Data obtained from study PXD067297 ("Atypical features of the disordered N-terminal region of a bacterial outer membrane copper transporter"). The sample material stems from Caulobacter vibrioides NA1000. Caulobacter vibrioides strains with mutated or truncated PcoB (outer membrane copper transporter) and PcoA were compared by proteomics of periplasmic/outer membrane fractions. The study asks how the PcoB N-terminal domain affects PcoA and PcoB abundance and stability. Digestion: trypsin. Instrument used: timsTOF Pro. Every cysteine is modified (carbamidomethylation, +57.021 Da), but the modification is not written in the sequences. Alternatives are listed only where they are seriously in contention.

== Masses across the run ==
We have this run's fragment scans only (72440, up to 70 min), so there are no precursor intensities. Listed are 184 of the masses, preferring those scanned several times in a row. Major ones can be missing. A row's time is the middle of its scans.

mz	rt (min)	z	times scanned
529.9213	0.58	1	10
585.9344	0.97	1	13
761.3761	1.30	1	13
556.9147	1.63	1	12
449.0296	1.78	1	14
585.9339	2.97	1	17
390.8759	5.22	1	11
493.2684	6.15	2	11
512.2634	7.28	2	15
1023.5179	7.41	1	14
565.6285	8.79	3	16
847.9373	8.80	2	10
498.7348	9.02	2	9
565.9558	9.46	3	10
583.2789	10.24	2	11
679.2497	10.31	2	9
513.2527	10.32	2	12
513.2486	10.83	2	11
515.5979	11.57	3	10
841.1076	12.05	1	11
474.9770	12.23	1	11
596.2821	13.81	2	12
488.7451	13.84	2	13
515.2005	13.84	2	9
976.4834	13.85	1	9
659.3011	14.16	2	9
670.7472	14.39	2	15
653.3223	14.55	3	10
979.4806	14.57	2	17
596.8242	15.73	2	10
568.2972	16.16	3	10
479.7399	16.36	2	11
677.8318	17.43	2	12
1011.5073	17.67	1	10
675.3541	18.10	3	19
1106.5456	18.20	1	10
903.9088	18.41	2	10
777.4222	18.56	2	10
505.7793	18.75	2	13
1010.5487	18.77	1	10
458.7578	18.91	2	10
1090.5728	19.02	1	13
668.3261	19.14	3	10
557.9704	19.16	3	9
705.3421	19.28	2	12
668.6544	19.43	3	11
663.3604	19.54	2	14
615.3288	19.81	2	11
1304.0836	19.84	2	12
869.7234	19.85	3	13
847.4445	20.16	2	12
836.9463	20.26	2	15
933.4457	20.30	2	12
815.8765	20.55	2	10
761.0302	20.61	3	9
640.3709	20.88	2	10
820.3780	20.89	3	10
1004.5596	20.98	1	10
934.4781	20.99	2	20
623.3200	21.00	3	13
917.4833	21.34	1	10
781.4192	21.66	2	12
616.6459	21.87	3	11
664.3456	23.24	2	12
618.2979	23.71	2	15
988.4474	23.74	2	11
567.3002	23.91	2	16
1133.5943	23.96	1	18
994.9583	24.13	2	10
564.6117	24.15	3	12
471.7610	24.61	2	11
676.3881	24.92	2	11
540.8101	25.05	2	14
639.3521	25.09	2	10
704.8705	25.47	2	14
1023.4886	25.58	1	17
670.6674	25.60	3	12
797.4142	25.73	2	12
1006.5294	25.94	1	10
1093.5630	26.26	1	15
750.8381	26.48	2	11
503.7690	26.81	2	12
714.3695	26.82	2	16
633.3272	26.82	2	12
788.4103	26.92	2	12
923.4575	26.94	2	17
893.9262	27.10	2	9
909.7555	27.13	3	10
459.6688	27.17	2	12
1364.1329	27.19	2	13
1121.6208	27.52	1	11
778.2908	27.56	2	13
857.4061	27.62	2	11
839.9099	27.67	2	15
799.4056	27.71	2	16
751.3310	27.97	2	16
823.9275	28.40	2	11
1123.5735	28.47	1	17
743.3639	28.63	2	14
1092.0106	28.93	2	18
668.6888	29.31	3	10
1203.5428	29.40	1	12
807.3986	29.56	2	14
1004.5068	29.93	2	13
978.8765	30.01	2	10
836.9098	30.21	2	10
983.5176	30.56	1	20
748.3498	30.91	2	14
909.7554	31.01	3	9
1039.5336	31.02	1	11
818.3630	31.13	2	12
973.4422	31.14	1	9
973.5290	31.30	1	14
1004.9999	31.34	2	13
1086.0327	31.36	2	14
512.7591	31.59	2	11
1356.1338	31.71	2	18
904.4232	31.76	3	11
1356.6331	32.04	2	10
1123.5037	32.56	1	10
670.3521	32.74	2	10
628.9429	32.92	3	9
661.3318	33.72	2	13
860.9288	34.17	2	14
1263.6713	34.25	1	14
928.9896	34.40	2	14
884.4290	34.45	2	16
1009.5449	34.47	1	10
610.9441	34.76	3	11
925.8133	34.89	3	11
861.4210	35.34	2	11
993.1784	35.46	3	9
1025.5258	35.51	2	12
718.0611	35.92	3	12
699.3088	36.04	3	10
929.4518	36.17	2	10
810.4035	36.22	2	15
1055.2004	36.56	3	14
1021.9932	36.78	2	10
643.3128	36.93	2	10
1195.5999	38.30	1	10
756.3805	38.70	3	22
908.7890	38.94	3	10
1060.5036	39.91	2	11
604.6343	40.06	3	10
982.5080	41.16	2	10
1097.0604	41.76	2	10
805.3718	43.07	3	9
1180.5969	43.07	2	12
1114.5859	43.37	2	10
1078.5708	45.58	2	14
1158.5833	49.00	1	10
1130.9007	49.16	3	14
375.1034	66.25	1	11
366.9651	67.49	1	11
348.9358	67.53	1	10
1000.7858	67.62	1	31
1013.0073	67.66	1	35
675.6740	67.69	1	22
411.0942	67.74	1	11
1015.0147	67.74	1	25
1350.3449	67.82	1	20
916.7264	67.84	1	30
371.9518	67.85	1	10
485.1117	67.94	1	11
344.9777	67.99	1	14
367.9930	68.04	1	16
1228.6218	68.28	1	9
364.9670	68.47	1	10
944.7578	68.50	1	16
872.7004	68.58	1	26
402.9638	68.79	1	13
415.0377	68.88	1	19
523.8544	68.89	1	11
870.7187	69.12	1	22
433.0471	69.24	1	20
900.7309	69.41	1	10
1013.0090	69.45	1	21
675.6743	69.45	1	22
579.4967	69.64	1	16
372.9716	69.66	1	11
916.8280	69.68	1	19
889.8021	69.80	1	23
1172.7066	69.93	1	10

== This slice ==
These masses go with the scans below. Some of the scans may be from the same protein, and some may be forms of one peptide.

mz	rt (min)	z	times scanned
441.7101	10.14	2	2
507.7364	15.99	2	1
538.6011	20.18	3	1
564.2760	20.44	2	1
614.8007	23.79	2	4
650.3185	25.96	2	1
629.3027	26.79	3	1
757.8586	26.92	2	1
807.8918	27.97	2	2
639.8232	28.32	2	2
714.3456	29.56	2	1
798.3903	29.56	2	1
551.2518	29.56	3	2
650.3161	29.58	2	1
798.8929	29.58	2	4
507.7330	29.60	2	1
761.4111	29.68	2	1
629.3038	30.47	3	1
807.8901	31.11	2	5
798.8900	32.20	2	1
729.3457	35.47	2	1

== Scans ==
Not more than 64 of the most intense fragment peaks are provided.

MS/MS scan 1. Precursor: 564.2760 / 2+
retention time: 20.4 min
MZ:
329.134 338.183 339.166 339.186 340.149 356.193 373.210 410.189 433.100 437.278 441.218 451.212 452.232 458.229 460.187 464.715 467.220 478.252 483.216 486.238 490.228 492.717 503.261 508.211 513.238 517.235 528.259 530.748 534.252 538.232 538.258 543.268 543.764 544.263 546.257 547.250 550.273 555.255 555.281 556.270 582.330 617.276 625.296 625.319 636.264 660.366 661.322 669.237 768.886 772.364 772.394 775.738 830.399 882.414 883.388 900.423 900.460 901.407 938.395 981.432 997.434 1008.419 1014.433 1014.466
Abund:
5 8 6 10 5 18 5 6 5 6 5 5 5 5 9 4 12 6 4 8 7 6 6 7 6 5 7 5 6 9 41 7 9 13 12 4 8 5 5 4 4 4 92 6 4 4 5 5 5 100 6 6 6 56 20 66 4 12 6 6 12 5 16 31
Candidates:
#1 LNQFSAEYR: near certain, 99%
Interpreted peaks:
mz,ion
338.183,y2
467.220,y3
538.258,y4
625.296,y5
772.364,y6
900.423,y7
1014.466,y8
356.193,b3
503.261,b4
661.322,b6
882.414,y7-H2O
883.388,y7-NH3
997.434,y8-NH3
339.166,b3-NH3
486.238,b4-NH3
555.281,p-H2O++

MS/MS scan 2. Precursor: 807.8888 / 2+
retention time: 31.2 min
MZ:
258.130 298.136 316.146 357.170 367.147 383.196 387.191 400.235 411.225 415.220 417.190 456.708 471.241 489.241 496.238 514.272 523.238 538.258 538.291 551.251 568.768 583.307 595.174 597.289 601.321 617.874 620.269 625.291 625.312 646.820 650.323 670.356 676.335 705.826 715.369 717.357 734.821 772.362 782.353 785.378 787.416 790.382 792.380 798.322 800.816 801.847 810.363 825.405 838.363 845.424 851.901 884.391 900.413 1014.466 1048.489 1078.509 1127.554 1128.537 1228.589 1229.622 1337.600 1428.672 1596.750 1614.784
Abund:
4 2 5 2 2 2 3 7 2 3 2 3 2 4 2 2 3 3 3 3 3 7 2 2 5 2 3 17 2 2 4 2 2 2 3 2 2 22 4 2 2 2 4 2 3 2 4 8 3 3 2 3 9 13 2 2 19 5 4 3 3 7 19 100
Relative to scan 1, this peptide measures about 487.23 Da heavier. Shared peaks include that scan's y4, y5, y6, y7 and y8.
Candidates:
#1 VSQ(+0.98)ATLNQFSAEYR: near certain, 99%
Interpreted peaks:
mz,ion
538.258,y4
625.291,y5
772.362,y6
900.413,y7
1014.466,y8
1127.554,y9
1228.589,y10
650.323,y11++
1428.672,y12
316.146,b3
387.191,b4
601.321,b6
715.369,b7
705.826,y12-H2O++
298.136,b3-H2O
583.307,b6-H2O
825.405,b8-H2O
1614.784,p
415.220,internal-Q(+0.98)ATL

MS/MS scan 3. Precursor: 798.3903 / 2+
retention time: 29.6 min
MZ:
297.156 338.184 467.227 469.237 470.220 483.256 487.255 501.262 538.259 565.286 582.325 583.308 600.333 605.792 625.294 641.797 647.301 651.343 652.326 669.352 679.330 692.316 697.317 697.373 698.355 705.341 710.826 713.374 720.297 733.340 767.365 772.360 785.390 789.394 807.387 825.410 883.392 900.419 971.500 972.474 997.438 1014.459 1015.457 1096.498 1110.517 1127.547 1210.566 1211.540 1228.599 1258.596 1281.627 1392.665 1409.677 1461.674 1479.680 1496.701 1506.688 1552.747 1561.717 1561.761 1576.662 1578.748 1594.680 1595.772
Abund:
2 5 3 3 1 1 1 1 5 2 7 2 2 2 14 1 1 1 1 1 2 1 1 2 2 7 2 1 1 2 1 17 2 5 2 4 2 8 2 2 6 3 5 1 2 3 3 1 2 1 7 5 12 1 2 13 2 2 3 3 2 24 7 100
Relative to scan 2, the neutral mass is about 19.00 Da lighter. The peaks in common include that scan's y4, y5, y6, y7, y8 and y9. Shifted by that mass: scan 2's b6 to 582.325, y12 to 1409.677.
Candidates:
#1 VSQAT(-18.01)LNQFSAEYR: very likely, 85%
Interpreted peaks:
mz,ion
338.184,y2
467.227,y3
538.259,y4
625.294,y5
772.360,y6
900.419,y7
1014.459,y8
1127.547,y9
1210.566,y10
605.792,y10++
1281.627,y11
1409.677,y12
705.341,y12++
1496.701,y13
469.237,b5
582.325,b6
971.500,b9
1258.596,b12
883.392,y7-NH3
997.438,y8-NH3
1110.517,y9-NH3
1392.665,y12-NH3
1479.680,y13-NH3
297.156,b3-H2O
679.330,b7-NH3
807.387,b8-NH3
789.394,p-H2O++
1595.772,p

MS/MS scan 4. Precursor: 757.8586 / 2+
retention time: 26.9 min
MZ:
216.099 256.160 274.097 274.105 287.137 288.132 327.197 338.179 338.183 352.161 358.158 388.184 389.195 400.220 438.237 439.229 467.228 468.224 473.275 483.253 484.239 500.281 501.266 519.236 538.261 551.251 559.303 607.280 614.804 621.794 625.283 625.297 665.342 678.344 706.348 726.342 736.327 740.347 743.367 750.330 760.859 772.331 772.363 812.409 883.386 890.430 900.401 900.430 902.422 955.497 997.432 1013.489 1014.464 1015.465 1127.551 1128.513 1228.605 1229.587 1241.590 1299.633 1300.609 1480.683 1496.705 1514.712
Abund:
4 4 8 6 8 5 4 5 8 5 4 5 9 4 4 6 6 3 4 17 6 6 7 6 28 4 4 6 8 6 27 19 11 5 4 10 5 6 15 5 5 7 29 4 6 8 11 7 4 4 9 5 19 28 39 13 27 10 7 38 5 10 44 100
Against scan 1, the neutral mass is about 387.17 Da heavier. The peaks in common include that scan's y2, y3, y4, y5, y6, y7 and y8. Moved by the same mass: that scan's b3 to 743.367 (b7 here), b4 to 890.430 (b8 here).
Candidates:
#1 SQATLNQFSAEYR: near certain, 99%
Interpreted peaks:
mz,ion
338.183,y2
467.228,y3
538.261,y4
625.297,y5
772.363,y6
900.430,y7
1014.464,y8
1127.551,y9
1228.605,y10
614.804,y10++
1299.633,y11
216.099,b2
287.137,b3
388.184,b4
501.266,b5
743.367,b7
890.430,b8
607.280,y5-H2O
883.386,y7-NH3
997.432,y8-NH3
483.253,b5-H2O
484.239,b5-NH3
726.342,b7-NH3
473.275,a5
400.220,internal-ATLN

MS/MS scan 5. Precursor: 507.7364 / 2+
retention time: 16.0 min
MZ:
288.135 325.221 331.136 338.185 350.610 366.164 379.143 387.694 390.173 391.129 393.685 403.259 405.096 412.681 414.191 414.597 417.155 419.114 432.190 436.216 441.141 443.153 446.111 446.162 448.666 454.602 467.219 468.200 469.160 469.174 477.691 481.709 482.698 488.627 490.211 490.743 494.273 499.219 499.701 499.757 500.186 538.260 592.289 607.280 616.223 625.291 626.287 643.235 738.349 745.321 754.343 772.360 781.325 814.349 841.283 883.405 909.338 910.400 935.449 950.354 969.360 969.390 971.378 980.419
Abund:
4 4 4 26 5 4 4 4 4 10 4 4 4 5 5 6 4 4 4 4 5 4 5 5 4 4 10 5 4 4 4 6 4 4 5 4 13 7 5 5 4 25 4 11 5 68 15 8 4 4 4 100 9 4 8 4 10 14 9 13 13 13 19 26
Relative to scan 1, this peptide measures about 113.08 Da lighter. Shared peaks include scan 1's y2, y3, y4, y5 and y6. Shifted by that mass: that scan's b4 to 390.173 (b3 here).
Candidates:
#1 NQFSAEYR: near certain, 99%
Interpreted peaks:
mz,ion
338.185,y2
467.219,y3
538.260,y4
625.291,y5
772.360,y6
390.173,b3
607.280,y5-H2O
754.343,y6-H2O
883.405,y7-NH3
499.219,p-NH3++

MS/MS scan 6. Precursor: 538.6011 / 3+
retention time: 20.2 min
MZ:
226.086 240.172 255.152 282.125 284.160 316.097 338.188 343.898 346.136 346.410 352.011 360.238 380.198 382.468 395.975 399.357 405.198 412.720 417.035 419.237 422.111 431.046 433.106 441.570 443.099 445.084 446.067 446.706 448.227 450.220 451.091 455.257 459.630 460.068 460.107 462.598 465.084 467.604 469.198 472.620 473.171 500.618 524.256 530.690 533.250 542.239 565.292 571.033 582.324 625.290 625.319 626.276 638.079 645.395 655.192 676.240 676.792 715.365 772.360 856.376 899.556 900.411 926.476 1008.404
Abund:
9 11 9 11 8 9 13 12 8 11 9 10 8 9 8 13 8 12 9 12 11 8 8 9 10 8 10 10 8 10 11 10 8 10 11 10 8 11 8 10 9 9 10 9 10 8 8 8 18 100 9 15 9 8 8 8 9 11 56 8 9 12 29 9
Against scan 2, this peptide measures about 0.98 Da lighter. The peaks in common include scan 2's y5, y6 and y7.
Candidates:
#1 VSQATLNQFSAEYR: very likely, 90%
Interpreted peaks:
mz,ion
338.188,y2
625.290,y5
772.360,y6
900.411,y7
582.324,b6-H2O

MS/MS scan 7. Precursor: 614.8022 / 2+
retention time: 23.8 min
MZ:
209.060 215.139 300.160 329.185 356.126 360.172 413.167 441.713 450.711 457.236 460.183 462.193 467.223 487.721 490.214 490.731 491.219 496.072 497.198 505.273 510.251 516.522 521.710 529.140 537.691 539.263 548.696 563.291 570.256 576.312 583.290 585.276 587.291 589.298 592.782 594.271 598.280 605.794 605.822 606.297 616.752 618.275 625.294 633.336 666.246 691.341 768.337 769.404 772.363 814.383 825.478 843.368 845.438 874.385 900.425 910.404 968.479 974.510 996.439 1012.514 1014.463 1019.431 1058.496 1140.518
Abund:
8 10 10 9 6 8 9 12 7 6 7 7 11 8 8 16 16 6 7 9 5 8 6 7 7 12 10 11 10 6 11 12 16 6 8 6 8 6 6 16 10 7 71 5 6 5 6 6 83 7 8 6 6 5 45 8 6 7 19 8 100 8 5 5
Compared with scan 1, this peptide measures about 101.05 Da heavier. Recurring here: scan 1's y3, y5, y6, y7 and y8. Shifted by that mass: scan 1's b3 to 457.236 (b4 here).
Candidates:
#1 TLNQFSAEYR: near certain, 99%
Interpreted peaks:
mz,ion
467.223,y3
625.294,y5
772.363,y6
900.425,y7
450.711,y7++
1014.463,y8
215.139,b2
329.185,b3
457.236,b4
691.341,b6
441.713,y7-H2O++
874.385,b8-NH3
605.794,p-H2O++

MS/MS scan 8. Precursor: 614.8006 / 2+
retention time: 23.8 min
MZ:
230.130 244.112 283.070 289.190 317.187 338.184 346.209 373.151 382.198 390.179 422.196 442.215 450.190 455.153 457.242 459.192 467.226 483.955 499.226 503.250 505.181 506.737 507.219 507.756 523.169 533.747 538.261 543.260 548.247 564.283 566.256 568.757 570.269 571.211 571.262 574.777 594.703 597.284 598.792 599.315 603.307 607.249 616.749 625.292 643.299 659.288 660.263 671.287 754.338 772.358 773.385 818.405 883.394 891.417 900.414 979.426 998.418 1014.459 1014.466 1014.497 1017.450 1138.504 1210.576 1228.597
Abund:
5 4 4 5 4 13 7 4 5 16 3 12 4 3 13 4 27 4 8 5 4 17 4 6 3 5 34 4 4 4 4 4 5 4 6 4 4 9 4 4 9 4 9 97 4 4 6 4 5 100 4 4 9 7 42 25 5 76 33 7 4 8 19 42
Same precursor as scan 7 and at about the same time. Shared peaks include that scan's b4, y3, y5, y6, y7 and y8.
Candidates:
#1 TLNQFSAEYR: near certain, 99%
Interpreted peaks:
mz,ion
338.184,y2
467.226,y3
538.261,y4
625.292,y5
772.358,y6
900.414,y7
1014.466,y8
564.283,y9++
457.242,b4
891.417,b8
450.190,y3-NH3
754.338,y6-H2O
883.394,y7-NH3
499.226,y8-NH3++
1228.597,p
390.179,internal-NQF

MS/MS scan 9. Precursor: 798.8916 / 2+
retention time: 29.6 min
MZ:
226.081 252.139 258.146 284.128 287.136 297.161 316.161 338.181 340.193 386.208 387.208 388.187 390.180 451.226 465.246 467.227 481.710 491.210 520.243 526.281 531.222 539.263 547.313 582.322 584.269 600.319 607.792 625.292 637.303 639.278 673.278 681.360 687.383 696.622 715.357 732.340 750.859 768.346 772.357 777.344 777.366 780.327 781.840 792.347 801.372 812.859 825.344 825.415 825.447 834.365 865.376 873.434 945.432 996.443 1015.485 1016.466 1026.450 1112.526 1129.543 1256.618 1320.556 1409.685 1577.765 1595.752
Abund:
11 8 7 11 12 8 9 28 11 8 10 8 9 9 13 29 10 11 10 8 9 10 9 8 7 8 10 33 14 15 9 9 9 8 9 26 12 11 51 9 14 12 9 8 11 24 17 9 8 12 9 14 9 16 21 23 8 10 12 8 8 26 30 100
Candidates:
#1 VSQATLN(-17.03)QFSAEYR: long shot, 20%
#2 VSQATLNQ(-17.03)FSAEYR: long shot, 15%
Positional isomers that this scan does not fully resolve.
Interpreted peaks under the best match:
mz,ion
338.181,y2
467.227,y3
625.292,y5
772.357,y6
386.208,b4
825.415,b8
520.243,y4-H2O
297.161,b3-H2O
582.322,b6-H2O
1112.526,b11-H2O
287.136,internal-SQA

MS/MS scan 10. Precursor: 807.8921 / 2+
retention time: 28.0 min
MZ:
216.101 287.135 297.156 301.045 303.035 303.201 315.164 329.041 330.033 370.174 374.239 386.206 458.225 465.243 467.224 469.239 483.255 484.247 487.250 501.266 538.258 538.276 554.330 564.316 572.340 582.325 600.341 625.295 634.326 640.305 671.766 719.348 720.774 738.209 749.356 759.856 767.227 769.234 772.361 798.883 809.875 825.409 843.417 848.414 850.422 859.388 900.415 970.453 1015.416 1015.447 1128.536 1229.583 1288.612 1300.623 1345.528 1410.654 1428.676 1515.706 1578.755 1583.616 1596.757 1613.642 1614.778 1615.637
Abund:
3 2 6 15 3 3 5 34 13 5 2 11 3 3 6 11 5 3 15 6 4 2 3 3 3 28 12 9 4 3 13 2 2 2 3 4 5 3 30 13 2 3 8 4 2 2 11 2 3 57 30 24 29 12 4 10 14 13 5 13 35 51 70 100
The same precursor as scan 2, but 3 min earlier. A modification may sit on another residue here, which would move the fragments between the two sites. The peaks in common include scan 2's y4, y5, y6, y7 and y12.
Candidates:
#1 VSQATLN(+0.98)QFSAEYR: very likely, 90%
#2 VSQATLNQ(+0.98)FSAEYR: long shot, 5%
Positional isomers that this scan does not fully resolve.
Interpreted peaks under the best match:
mz,ion
467.224,y3
538.258,y4
625.295,y5
772.361,y6
900.415,y7
1015.447,y8
1128.536,y9
1229.583,y10
1300.623,y11
1428.676,y12
1515.706,y13
315.164,b3
386.206,b4
487.250,b5
600.341,b6
843.417,b8
1410.654,y12-H2O
749.356,y13-H2O++
297.156,b3-H2O
469.239,b5-H2O
582.325,b6-H2O
825.409,b8-H2O
572.340,a6
798.883,p-H2O++
1614.778,p
287.135,internal-SQA
458.225,internal-TLN(+0.98)Q

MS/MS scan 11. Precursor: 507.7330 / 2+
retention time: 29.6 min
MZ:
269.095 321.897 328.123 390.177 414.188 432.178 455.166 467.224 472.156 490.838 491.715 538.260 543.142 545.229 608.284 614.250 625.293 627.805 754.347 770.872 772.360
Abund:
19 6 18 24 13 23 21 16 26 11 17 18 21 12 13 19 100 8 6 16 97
The same precursor as scan 5, but 14 min later. Recurring here: scan 5's b3, y3, y4, y5 and y6.
Candidates:
#1 NQFSAEYR: near certain, 99%
Interpreted peaks:
mz,ion
467.224,y3
538.260,y4
625.293,y5
772.360,y6
390.177,b3
754.347,y6-H2O

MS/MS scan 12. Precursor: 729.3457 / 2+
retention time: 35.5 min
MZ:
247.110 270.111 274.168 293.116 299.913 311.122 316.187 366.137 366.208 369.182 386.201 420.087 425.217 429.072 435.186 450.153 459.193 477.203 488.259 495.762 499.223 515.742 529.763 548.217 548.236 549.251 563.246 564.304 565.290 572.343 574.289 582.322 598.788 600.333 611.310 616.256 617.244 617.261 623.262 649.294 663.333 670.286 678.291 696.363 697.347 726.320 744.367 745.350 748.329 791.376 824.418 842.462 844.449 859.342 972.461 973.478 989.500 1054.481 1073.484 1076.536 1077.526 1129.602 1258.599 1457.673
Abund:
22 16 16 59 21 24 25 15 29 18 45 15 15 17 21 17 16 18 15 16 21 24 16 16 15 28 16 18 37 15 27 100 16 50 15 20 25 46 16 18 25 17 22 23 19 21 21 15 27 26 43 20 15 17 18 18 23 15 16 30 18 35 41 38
Candidates:
#1 VSQATLNQFSAEY: near certain, 99%
Interpreted peaks:
mz,ion
311.122,y2
616.256,y5
386.201,b4
600.333,b6
989.500,b9
1076.536,b10
293.116,y2-H2O
1054.481,y9-H2O
582.322,b6-H2O
696.363,b7-H2O
697.347,b7-NH3
824.418,b8-H2O
1258.599,b12-H2O
435.186,internal-FSAE
477.203,internal-NQFS

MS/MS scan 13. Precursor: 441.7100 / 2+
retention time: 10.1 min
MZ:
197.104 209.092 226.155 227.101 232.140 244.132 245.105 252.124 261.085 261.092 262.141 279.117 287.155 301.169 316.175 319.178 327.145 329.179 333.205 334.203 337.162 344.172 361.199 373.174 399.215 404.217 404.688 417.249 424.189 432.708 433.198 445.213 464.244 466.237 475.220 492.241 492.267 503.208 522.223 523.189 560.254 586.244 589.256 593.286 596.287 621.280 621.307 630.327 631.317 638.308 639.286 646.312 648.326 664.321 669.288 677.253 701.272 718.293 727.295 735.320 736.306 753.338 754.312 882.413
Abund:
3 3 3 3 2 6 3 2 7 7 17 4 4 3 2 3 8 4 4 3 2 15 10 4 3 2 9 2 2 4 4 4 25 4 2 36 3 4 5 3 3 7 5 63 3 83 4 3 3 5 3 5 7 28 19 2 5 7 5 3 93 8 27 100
Candidates:
#1 GRFMEDK: near certain, 98%
Interpreted peaks:
mz,ion
262.141,y2
522.223,y4
669.288,y5
361.199,b3
492.241,b4
621.280,b5
736.306,b6
244.132,y2-H2O
373.174,y3-H2O
404.688,y6-NH3++
197.104,b2-NH3
344.172,b3-NH3
475.220,b4-NH3
718.293,b6-H2O
333.205,a3
464.244,a4
593.286,a5
432.708,p-H2O++
433.198,p-NH3++
882.413,p
261.092,internal-ME
279.117,internal-FM
523.189,internal-FMED

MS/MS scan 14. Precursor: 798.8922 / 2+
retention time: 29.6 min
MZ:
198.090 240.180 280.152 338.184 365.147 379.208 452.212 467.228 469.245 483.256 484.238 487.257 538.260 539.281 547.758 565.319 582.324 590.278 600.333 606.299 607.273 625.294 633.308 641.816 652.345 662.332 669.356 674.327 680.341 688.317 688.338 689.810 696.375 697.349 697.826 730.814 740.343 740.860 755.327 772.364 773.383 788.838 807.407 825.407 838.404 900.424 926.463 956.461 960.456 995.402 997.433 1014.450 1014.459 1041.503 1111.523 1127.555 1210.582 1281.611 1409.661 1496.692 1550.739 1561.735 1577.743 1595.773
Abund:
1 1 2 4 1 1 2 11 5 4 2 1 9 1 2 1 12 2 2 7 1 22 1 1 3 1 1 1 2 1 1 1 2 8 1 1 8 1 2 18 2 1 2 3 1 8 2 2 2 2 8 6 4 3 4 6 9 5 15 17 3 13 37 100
Candidates:
#1 VSQ(-17.03)ATLNQFSAEYR: long shot, 20%
#2 VSQATLN(-17.03)QFSAEYR: long shot, 10%
Positional isomers that this scan does not fully resolve.
Interpreted peaks under the best match:
mz,ion
338.184,y2
467.228,y3
538.260,y4
625.294,y5
772.364,y6
900.424,y7
1014.459,y8
1127.555,y9
697.349,b7
825.407,b8
607.273,y5-H2O
755.327,y6-NH3
997.433,y8-NH3
1210.582,y10-H2O
606.299,y10-NH3++
1281.611,y11-H2O
641.816,y11-NH3++
740.343,y13-H2O++
452.212,b5-H2O
807.407,b8-H2O
1041.503,b10-H2O
669.356,a7

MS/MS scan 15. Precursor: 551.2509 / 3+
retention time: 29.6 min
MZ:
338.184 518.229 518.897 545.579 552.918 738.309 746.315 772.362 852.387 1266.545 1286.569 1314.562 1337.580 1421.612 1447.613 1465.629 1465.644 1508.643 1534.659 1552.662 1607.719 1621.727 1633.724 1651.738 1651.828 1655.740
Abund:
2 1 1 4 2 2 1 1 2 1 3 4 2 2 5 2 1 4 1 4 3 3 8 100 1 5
Candidates:
#1 VSQATLNQFSAEYR and a calcium ion in place of two protons (+37.947 Da), position not fixed by the fragments: toss-up, 40%
Interpreted peaks:
mz,ion
338.184,y2
1266.545,y10
1337.580,y11
1465.644,y12
1552.662,y13
518.229,y13+++
1314.562,b12
1447.613,y12-H2O
1534.659,y13-H2O
1286.569,a12
545.579,p-NH3+++
1651.738,p

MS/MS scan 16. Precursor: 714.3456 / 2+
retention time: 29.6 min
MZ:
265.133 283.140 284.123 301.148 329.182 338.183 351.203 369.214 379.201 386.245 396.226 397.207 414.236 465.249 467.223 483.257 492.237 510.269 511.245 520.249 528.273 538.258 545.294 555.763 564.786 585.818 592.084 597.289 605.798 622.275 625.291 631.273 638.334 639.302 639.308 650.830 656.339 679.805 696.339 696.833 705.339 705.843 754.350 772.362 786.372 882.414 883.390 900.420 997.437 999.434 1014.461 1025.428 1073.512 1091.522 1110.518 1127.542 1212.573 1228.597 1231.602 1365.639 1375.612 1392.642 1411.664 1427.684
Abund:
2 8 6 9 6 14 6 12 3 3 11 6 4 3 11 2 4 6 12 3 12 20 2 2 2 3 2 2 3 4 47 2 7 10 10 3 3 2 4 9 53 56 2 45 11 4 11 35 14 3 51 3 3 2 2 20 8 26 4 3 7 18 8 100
Against scan 4, this peptide measures about 87.03 Da lighter. Shared peaks include that scan's y3, y4, y5, y6, y7, y8, y9 and y10. Moved by the same mass: scan 4's b5 to 414.236 (b4 here), b7 to 656.339 (b6 here).
Candidates:
#1 QATLNQFSAEYR: near certain, 99%
Interpreted peaks:
mz,ion
338.183,y2
467.223,y3
538.258,y4
625.291,y5
772.362,y6
900.420,y7
1014.461,y8
1127.542,y9
1228.597,y10
301.148,b3
414.236,b4
528.273,b5
656.339,b6
520.249,y4-H2O
754.350,y6-H2O
882.414,y7-H2O
883.390,y7-NH3
997.437,y8-NH3
1110.518,y9-NH3
555.763,y9-NH3++
605.798,y10-H2O++
283.140,b3-H2O
284.123,b3-NH3
396.226,b4-H2O
397.207,b4-NH3
510.269,b5-H2O
511.245,b5-NH3
638.334,b6-H2O
639.308,b6-NH3
786.372,b7-NH3
705.339,p-H2O++
705.843,p-NH3++
1427.684,p
329.182,internal-TLN

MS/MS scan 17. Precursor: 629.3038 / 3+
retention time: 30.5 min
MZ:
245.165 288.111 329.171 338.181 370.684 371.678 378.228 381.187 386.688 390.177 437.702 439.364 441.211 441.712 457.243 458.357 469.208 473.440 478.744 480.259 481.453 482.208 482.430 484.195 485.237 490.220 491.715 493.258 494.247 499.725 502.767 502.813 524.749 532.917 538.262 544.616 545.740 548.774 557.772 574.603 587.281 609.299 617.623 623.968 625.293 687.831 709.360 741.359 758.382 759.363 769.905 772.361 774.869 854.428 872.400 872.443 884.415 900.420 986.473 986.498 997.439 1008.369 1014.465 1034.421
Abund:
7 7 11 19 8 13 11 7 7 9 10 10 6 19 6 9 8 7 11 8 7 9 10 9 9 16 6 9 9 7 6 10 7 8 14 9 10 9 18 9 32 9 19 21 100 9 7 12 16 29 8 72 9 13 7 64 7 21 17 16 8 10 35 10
Relative to scan 10, this peptide measures about 271.12 Da heavier. The peaks in common include that scan's y4, y5, y6 and y7.
Candidates:
#1 DRVSQ(+0.98)ATLNQFSAEYR: very likely, 85%
Interpreted peaks:
mz,ion
338.181,y2
538.262,y4
625.293,y5
772.361,y6
386.688,y6++
900.420,y7
1014.465,y8
587.281,b5
759.363,b7
872.443,b8
986.498,b9
557.772,b10++
774.869,b14++
441.712,y7-H2O++
997.439,y8-NH3
441.211,b4-NH3
741.359,b7-H2O
854.428,b8-H2O
485.237,b9-NH3++
548.774,b10-H2O++
390.177,internal-NQF
457.243,internal-TLNQ

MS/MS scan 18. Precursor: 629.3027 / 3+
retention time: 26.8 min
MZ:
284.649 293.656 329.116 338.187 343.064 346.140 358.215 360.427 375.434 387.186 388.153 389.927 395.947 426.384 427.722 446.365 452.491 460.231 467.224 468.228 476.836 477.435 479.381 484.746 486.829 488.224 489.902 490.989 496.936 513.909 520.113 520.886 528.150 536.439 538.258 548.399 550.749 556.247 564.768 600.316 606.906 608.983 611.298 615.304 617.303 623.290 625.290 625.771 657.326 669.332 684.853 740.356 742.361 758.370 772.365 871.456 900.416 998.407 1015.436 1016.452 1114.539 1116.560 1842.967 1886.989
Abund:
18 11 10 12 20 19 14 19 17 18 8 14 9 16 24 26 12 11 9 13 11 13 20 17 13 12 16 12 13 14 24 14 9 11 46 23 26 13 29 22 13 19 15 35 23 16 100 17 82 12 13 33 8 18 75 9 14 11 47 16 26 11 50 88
Same precursor as scan 17, but 4 min earlier. A modification may sit on another residue here, which would move the fragments between the two sites. The peaks in common include scan 17's y2, y4, y5, y6 and y7.
Candidates:
#1 DRVSQATLN(+0.98)QFSAEYR: very likely, 90%
#2 DRVSQATLNQ(+0.98)FSAEYR: long shot, 5%
Positional isomers that this scan does not fully resolve.
Interpreted peaks under the best match:
mz,ion
338.187,y2
467.224,y3
538.258,y4
625.290,y5
772.365,y6
900.416,y7
1015.436,y8
564.768,y9++
615.304,y10++
293.656,b5++
657.326,b6
758.370,b7
871.456,b8
1114.539,b10
998.407,y8-NH3
556.247,y9-NH3++
284.649,b5-H2O++
740.356,b7-H2O
427.722,b8-NH3++
484.746,b9-H2O++
623.290,p-H2O+++

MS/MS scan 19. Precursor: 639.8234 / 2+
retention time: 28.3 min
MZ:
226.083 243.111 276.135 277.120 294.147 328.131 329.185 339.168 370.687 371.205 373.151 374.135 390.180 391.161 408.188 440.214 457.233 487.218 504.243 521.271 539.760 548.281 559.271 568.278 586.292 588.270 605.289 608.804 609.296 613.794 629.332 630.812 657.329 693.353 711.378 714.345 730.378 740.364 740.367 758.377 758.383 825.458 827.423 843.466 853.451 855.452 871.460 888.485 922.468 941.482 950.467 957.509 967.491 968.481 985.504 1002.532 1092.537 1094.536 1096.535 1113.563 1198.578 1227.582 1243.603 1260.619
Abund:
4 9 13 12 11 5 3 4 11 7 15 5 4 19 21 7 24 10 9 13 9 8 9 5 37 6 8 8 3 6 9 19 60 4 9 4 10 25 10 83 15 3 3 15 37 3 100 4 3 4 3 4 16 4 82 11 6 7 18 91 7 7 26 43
Compared with scan 18, the neutral mass is about 607.25 Da lighter. Recurring here: that scan's b6, b7 and b8. Moved by the same mass: that scan's y8 to 408.188 (y3 here).
Candidates:
#1 DRVSQATLNQF: near certain, 99%
Interpreted peaks:
mz,ion
294.147,y2
408.188,y3
521.271,y4
693.353,y6
371.205,b3
586.292,b5
657.329,b6
758.377,b7
871.460,b8
985.504,b9
1113.563,b10
276.135,y2-H2O
277.120,y2-NH3
391.161,y3-NH3
504.243,y4-NH3
605.289,y5-NH3
568.278,b5-H2O
740.367,b7-H2O
370.687,b7-H2O++
853.451,b8-H2O
967.491,b9-H2O
968.481,b9-NH3
1096.535,b10-NH3
548.281,b10-H2O++
629.332,a6
730.378,a7
843.466,a8
957.509,a9
630.812,p-H2O++

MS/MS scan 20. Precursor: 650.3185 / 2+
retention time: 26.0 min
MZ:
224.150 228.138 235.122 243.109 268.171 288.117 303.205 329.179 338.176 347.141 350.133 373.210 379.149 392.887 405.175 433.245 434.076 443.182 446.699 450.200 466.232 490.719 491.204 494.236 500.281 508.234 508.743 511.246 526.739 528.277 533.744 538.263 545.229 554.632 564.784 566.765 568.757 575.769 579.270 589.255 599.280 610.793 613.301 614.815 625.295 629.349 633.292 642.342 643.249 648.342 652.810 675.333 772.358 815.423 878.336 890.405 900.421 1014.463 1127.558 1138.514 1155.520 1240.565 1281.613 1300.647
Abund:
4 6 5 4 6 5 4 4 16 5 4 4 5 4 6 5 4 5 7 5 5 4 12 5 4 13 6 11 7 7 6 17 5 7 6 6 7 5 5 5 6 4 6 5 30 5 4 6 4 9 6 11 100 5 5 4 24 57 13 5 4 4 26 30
Relative to scan 7, the neutral mass is about 71.03 Da heavier. Shared peaks include scan 7's y5, y6, y7 and y8. Shifted by that mass: that scan's b4 to 528.277 (b5 here), y3 to 538.263 (y4 here).
Candidates:
#1 ATLNQFSAEYR: near certain, 99%
Interpreted peaks:
mz,ion
338.176,y2
538.263,y4
625.295,y5
772.358,y6
900.421,y7
1014.463,y8
1127.558,y9
528.277,b5
450.200,y3-NH3
268.171,b3-H2O
511.246,b5-NH3
500.281,a5
243.109,internal-NQ
288.117,internal-SAE
329.179,internal-TLN

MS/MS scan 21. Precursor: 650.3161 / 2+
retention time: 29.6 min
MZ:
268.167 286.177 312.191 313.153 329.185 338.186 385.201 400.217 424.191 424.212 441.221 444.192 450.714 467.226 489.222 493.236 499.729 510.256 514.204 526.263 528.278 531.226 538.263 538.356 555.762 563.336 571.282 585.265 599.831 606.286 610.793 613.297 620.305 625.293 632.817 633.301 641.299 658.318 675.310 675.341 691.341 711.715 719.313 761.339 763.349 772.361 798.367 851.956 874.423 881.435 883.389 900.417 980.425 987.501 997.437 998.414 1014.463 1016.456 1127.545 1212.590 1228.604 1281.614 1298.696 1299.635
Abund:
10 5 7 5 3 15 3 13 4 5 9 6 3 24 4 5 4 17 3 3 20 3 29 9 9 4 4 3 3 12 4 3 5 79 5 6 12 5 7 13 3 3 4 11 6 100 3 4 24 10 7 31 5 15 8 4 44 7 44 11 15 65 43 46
The same precursor as scan 20, but 4 min later. The peaks in common include that scan's b5, y4, y5, y6, y7, y8 and y9.
Candidates:
#1 ATLNQFSAEYR: near certain, 99%
Interpreted peaks:
mz,ion
338.186,y2
467.226,y3
538.263,y4
625.293,y5
313.153,y5++
772.361,y6
900.417,y7
450.714,y7++
1014.463,y8
1127.545,y9
1228.604,y10
286.177,b3
400.217,b4
528.278,b5
675.341,b6
883.389,y7-NH3
997.437,y8-NH3
555.762,y9-NH3++
606.286,y10-NH3++
268.167,b3-H2O
658.318,b6-NH3
1299.635,p

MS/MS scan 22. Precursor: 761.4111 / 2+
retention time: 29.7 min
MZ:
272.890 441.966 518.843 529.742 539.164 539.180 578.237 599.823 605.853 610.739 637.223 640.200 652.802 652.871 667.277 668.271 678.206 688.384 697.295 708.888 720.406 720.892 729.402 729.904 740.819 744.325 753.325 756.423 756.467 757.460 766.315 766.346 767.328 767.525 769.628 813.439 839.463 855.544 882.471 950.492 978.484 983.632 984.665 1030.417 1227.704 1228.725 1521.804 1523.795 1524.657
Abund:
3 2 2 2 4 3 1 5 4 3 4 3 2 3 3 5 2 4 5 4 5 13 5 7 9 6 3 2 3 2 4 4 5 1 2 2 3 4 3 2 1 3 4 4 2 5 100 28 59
Candidates:
#1 FM(+15.99)EDKVLVNVGVR: very likely, 90%
Interpreted peaks:
mz,ion
756.467,y7
855.544,y8
983.632,y9
1227.704,y11
539.180,b4
667.277,b5
766.346,b6
978.484,b8
605.853,y11-NH3++
1521.804,p

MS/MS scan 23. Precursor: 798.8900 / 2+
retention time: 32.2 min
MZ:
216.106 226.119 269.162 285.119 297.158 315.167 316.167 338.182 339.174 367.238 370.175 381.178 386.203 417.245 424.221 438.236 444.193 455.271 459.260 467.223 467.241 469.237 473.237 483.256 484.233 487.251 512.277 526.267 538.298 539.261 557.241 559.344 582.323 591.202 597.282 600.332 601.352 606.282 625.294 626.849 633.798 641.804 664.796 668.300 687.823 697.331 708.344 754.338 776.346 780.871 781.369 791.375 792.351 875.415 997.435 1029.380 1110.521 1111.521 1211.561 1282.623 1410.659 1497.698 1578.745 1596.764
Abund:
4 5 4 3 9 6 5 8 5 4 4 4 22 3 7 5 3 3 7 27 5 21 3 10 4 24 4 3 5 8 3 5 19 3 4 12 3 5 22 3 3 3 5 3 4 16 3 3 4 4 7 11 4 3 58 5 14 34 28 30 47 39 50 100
Compared with scan 3, the neutral mass is about 1.00 Da heavier. Shared peaks include that scan's y2, y3 and y5. Shifted by that mass, divided by the ion's charge: scan 3's y10 to 1211.561, y10++ to 606.282, y11 to 1282.623, y12 to 1410.659, y13 to 1497.698.
Candidates:
#1 VSQATLN(-17.03)QFSAEYR: toss-up, 55%
#2 VSQATLNQ(-17.03)FSAEYR: long shot, 15%
Positional isomers that this scan does not fully resolve.
Interpreted peaks under the best match:
mz,ion
338.182,y2
467.223,y3
625.294,y5
997.435,y8
1110.521,y9
1211.561,y10
606.282,y10++
1282.623,y11
641.804,y11++
1410.659,y12
1497.698,y13
315.167,b3
386.203,b4
487.251,b5
600.332,b6
754.338,y6-H2O
597.282,y10-H2O++
697.331,y12-NH3++
297.158,b3-H2O
469.237,b5-H2O
582.323,b6-H2O
1596.764,p

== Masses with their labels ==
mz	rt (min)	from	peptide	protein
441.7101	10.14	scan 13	GRFMEDK	TonB-dependent receptor (A0A0H3C4Q2)
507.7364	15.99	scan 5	NQFSAEYR	TonB-dependent receptor (A0A0H3C4Q2)
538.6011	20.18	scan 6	VSQATLNQFSAEYR	TonB-dependent receptor (A0A0H3C4Q2)
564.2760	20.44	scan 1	LNQFSAEYR	TonB-dependent receptor (A0A0H3C4Q2)
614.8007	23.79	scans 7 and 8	TLNQFSAEYR	TonB-dependent receptor (A0A0H3C4Q2)
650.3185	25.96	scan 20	ATLNQFSAEYR	TonB-dependent receptor (A0A0H3C4Q2)
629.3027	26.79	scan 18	DRVSQATLN(+0.98)QFSAEYR (site uncertain)	TonB-dependent receptor (A0A0H3C4Q2)
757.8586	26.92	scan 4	SQATLNQFSAEYR	TonB-dependent receptor (A0A0H3C4Q2)
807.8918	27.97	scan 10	VSQATLN(+0.98)QFSAEYR (site uncertain)	TonB-dependent receptor (A0A0H3C4Q2)
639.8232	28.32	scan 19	DRVSQATLNQF	TonB-dependent receptor (A0A0H3C4Q2)
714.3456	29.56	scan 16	QATLNQFSAEYR	TonB-dependent receptor (A0A0H3C4Q2)
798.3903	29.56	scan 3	VSQAT(-18.01)LNQFSAEYR	TonB-dependent receptor (A0A0H3C4Q2)
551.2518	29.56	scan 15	VSQATLNQFSAEYR and a calcium ion in place of two protons (+37.947 Da), position not fixed by the fragments (only a guess)	TonB-dependent receptor (A0A0H3C4Q2), if the peptide is right
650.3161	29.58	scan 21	ATLNQFSAEYR	TonB-dependent receptor (A0A0H3C4Q2)
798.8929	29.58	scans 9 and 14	VSQ(-17.03)ATLNQFSAEYR (only a guess)	TonB-dependent receptor (A0A0H3C4Q2), if the peptide is right
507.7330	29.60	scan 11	NQFSAEYR	TonB-dependent receptor (A0A0H3C4Q2)
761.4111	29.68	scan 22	FM(+15.99)EDKVLVNVGVR	TonB-dependent receptor (A0A0H3C4Q2)
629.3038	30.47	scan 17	DRVSQ(+0.98)ATLNQFSAEYR	TonB-dependent receptor (A0A0H3C4Q2)
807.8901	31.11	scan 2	VSQ(+0.98)ATLNQFSAEYR	TonB-dependent receptor (A0A0H3C4Q2)
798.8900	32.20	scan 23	VSQATLN(-17.03)QFSAEYR (uncertain)	TonB-dependent receptor (A0A0H3C4Q2), if the peptide is right
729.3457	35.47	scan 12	VSQATLNQFSAEY	TonB-dependent receptor (A0A0H3C4Q2)

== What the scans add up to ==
- Scans 1, 2, 3, 4, 5, 6, 7, 8, 10, 11, 12, 13, 16, 17, 18, 19, 20, 21 and 22: 12 peptides of TonB-dependent receptor (CCNA_00210, A0A0H3C4Q2). These scans cover residues 457-487 of its 803 residues. Scans 9, 14, 15 and 23 may belong here too.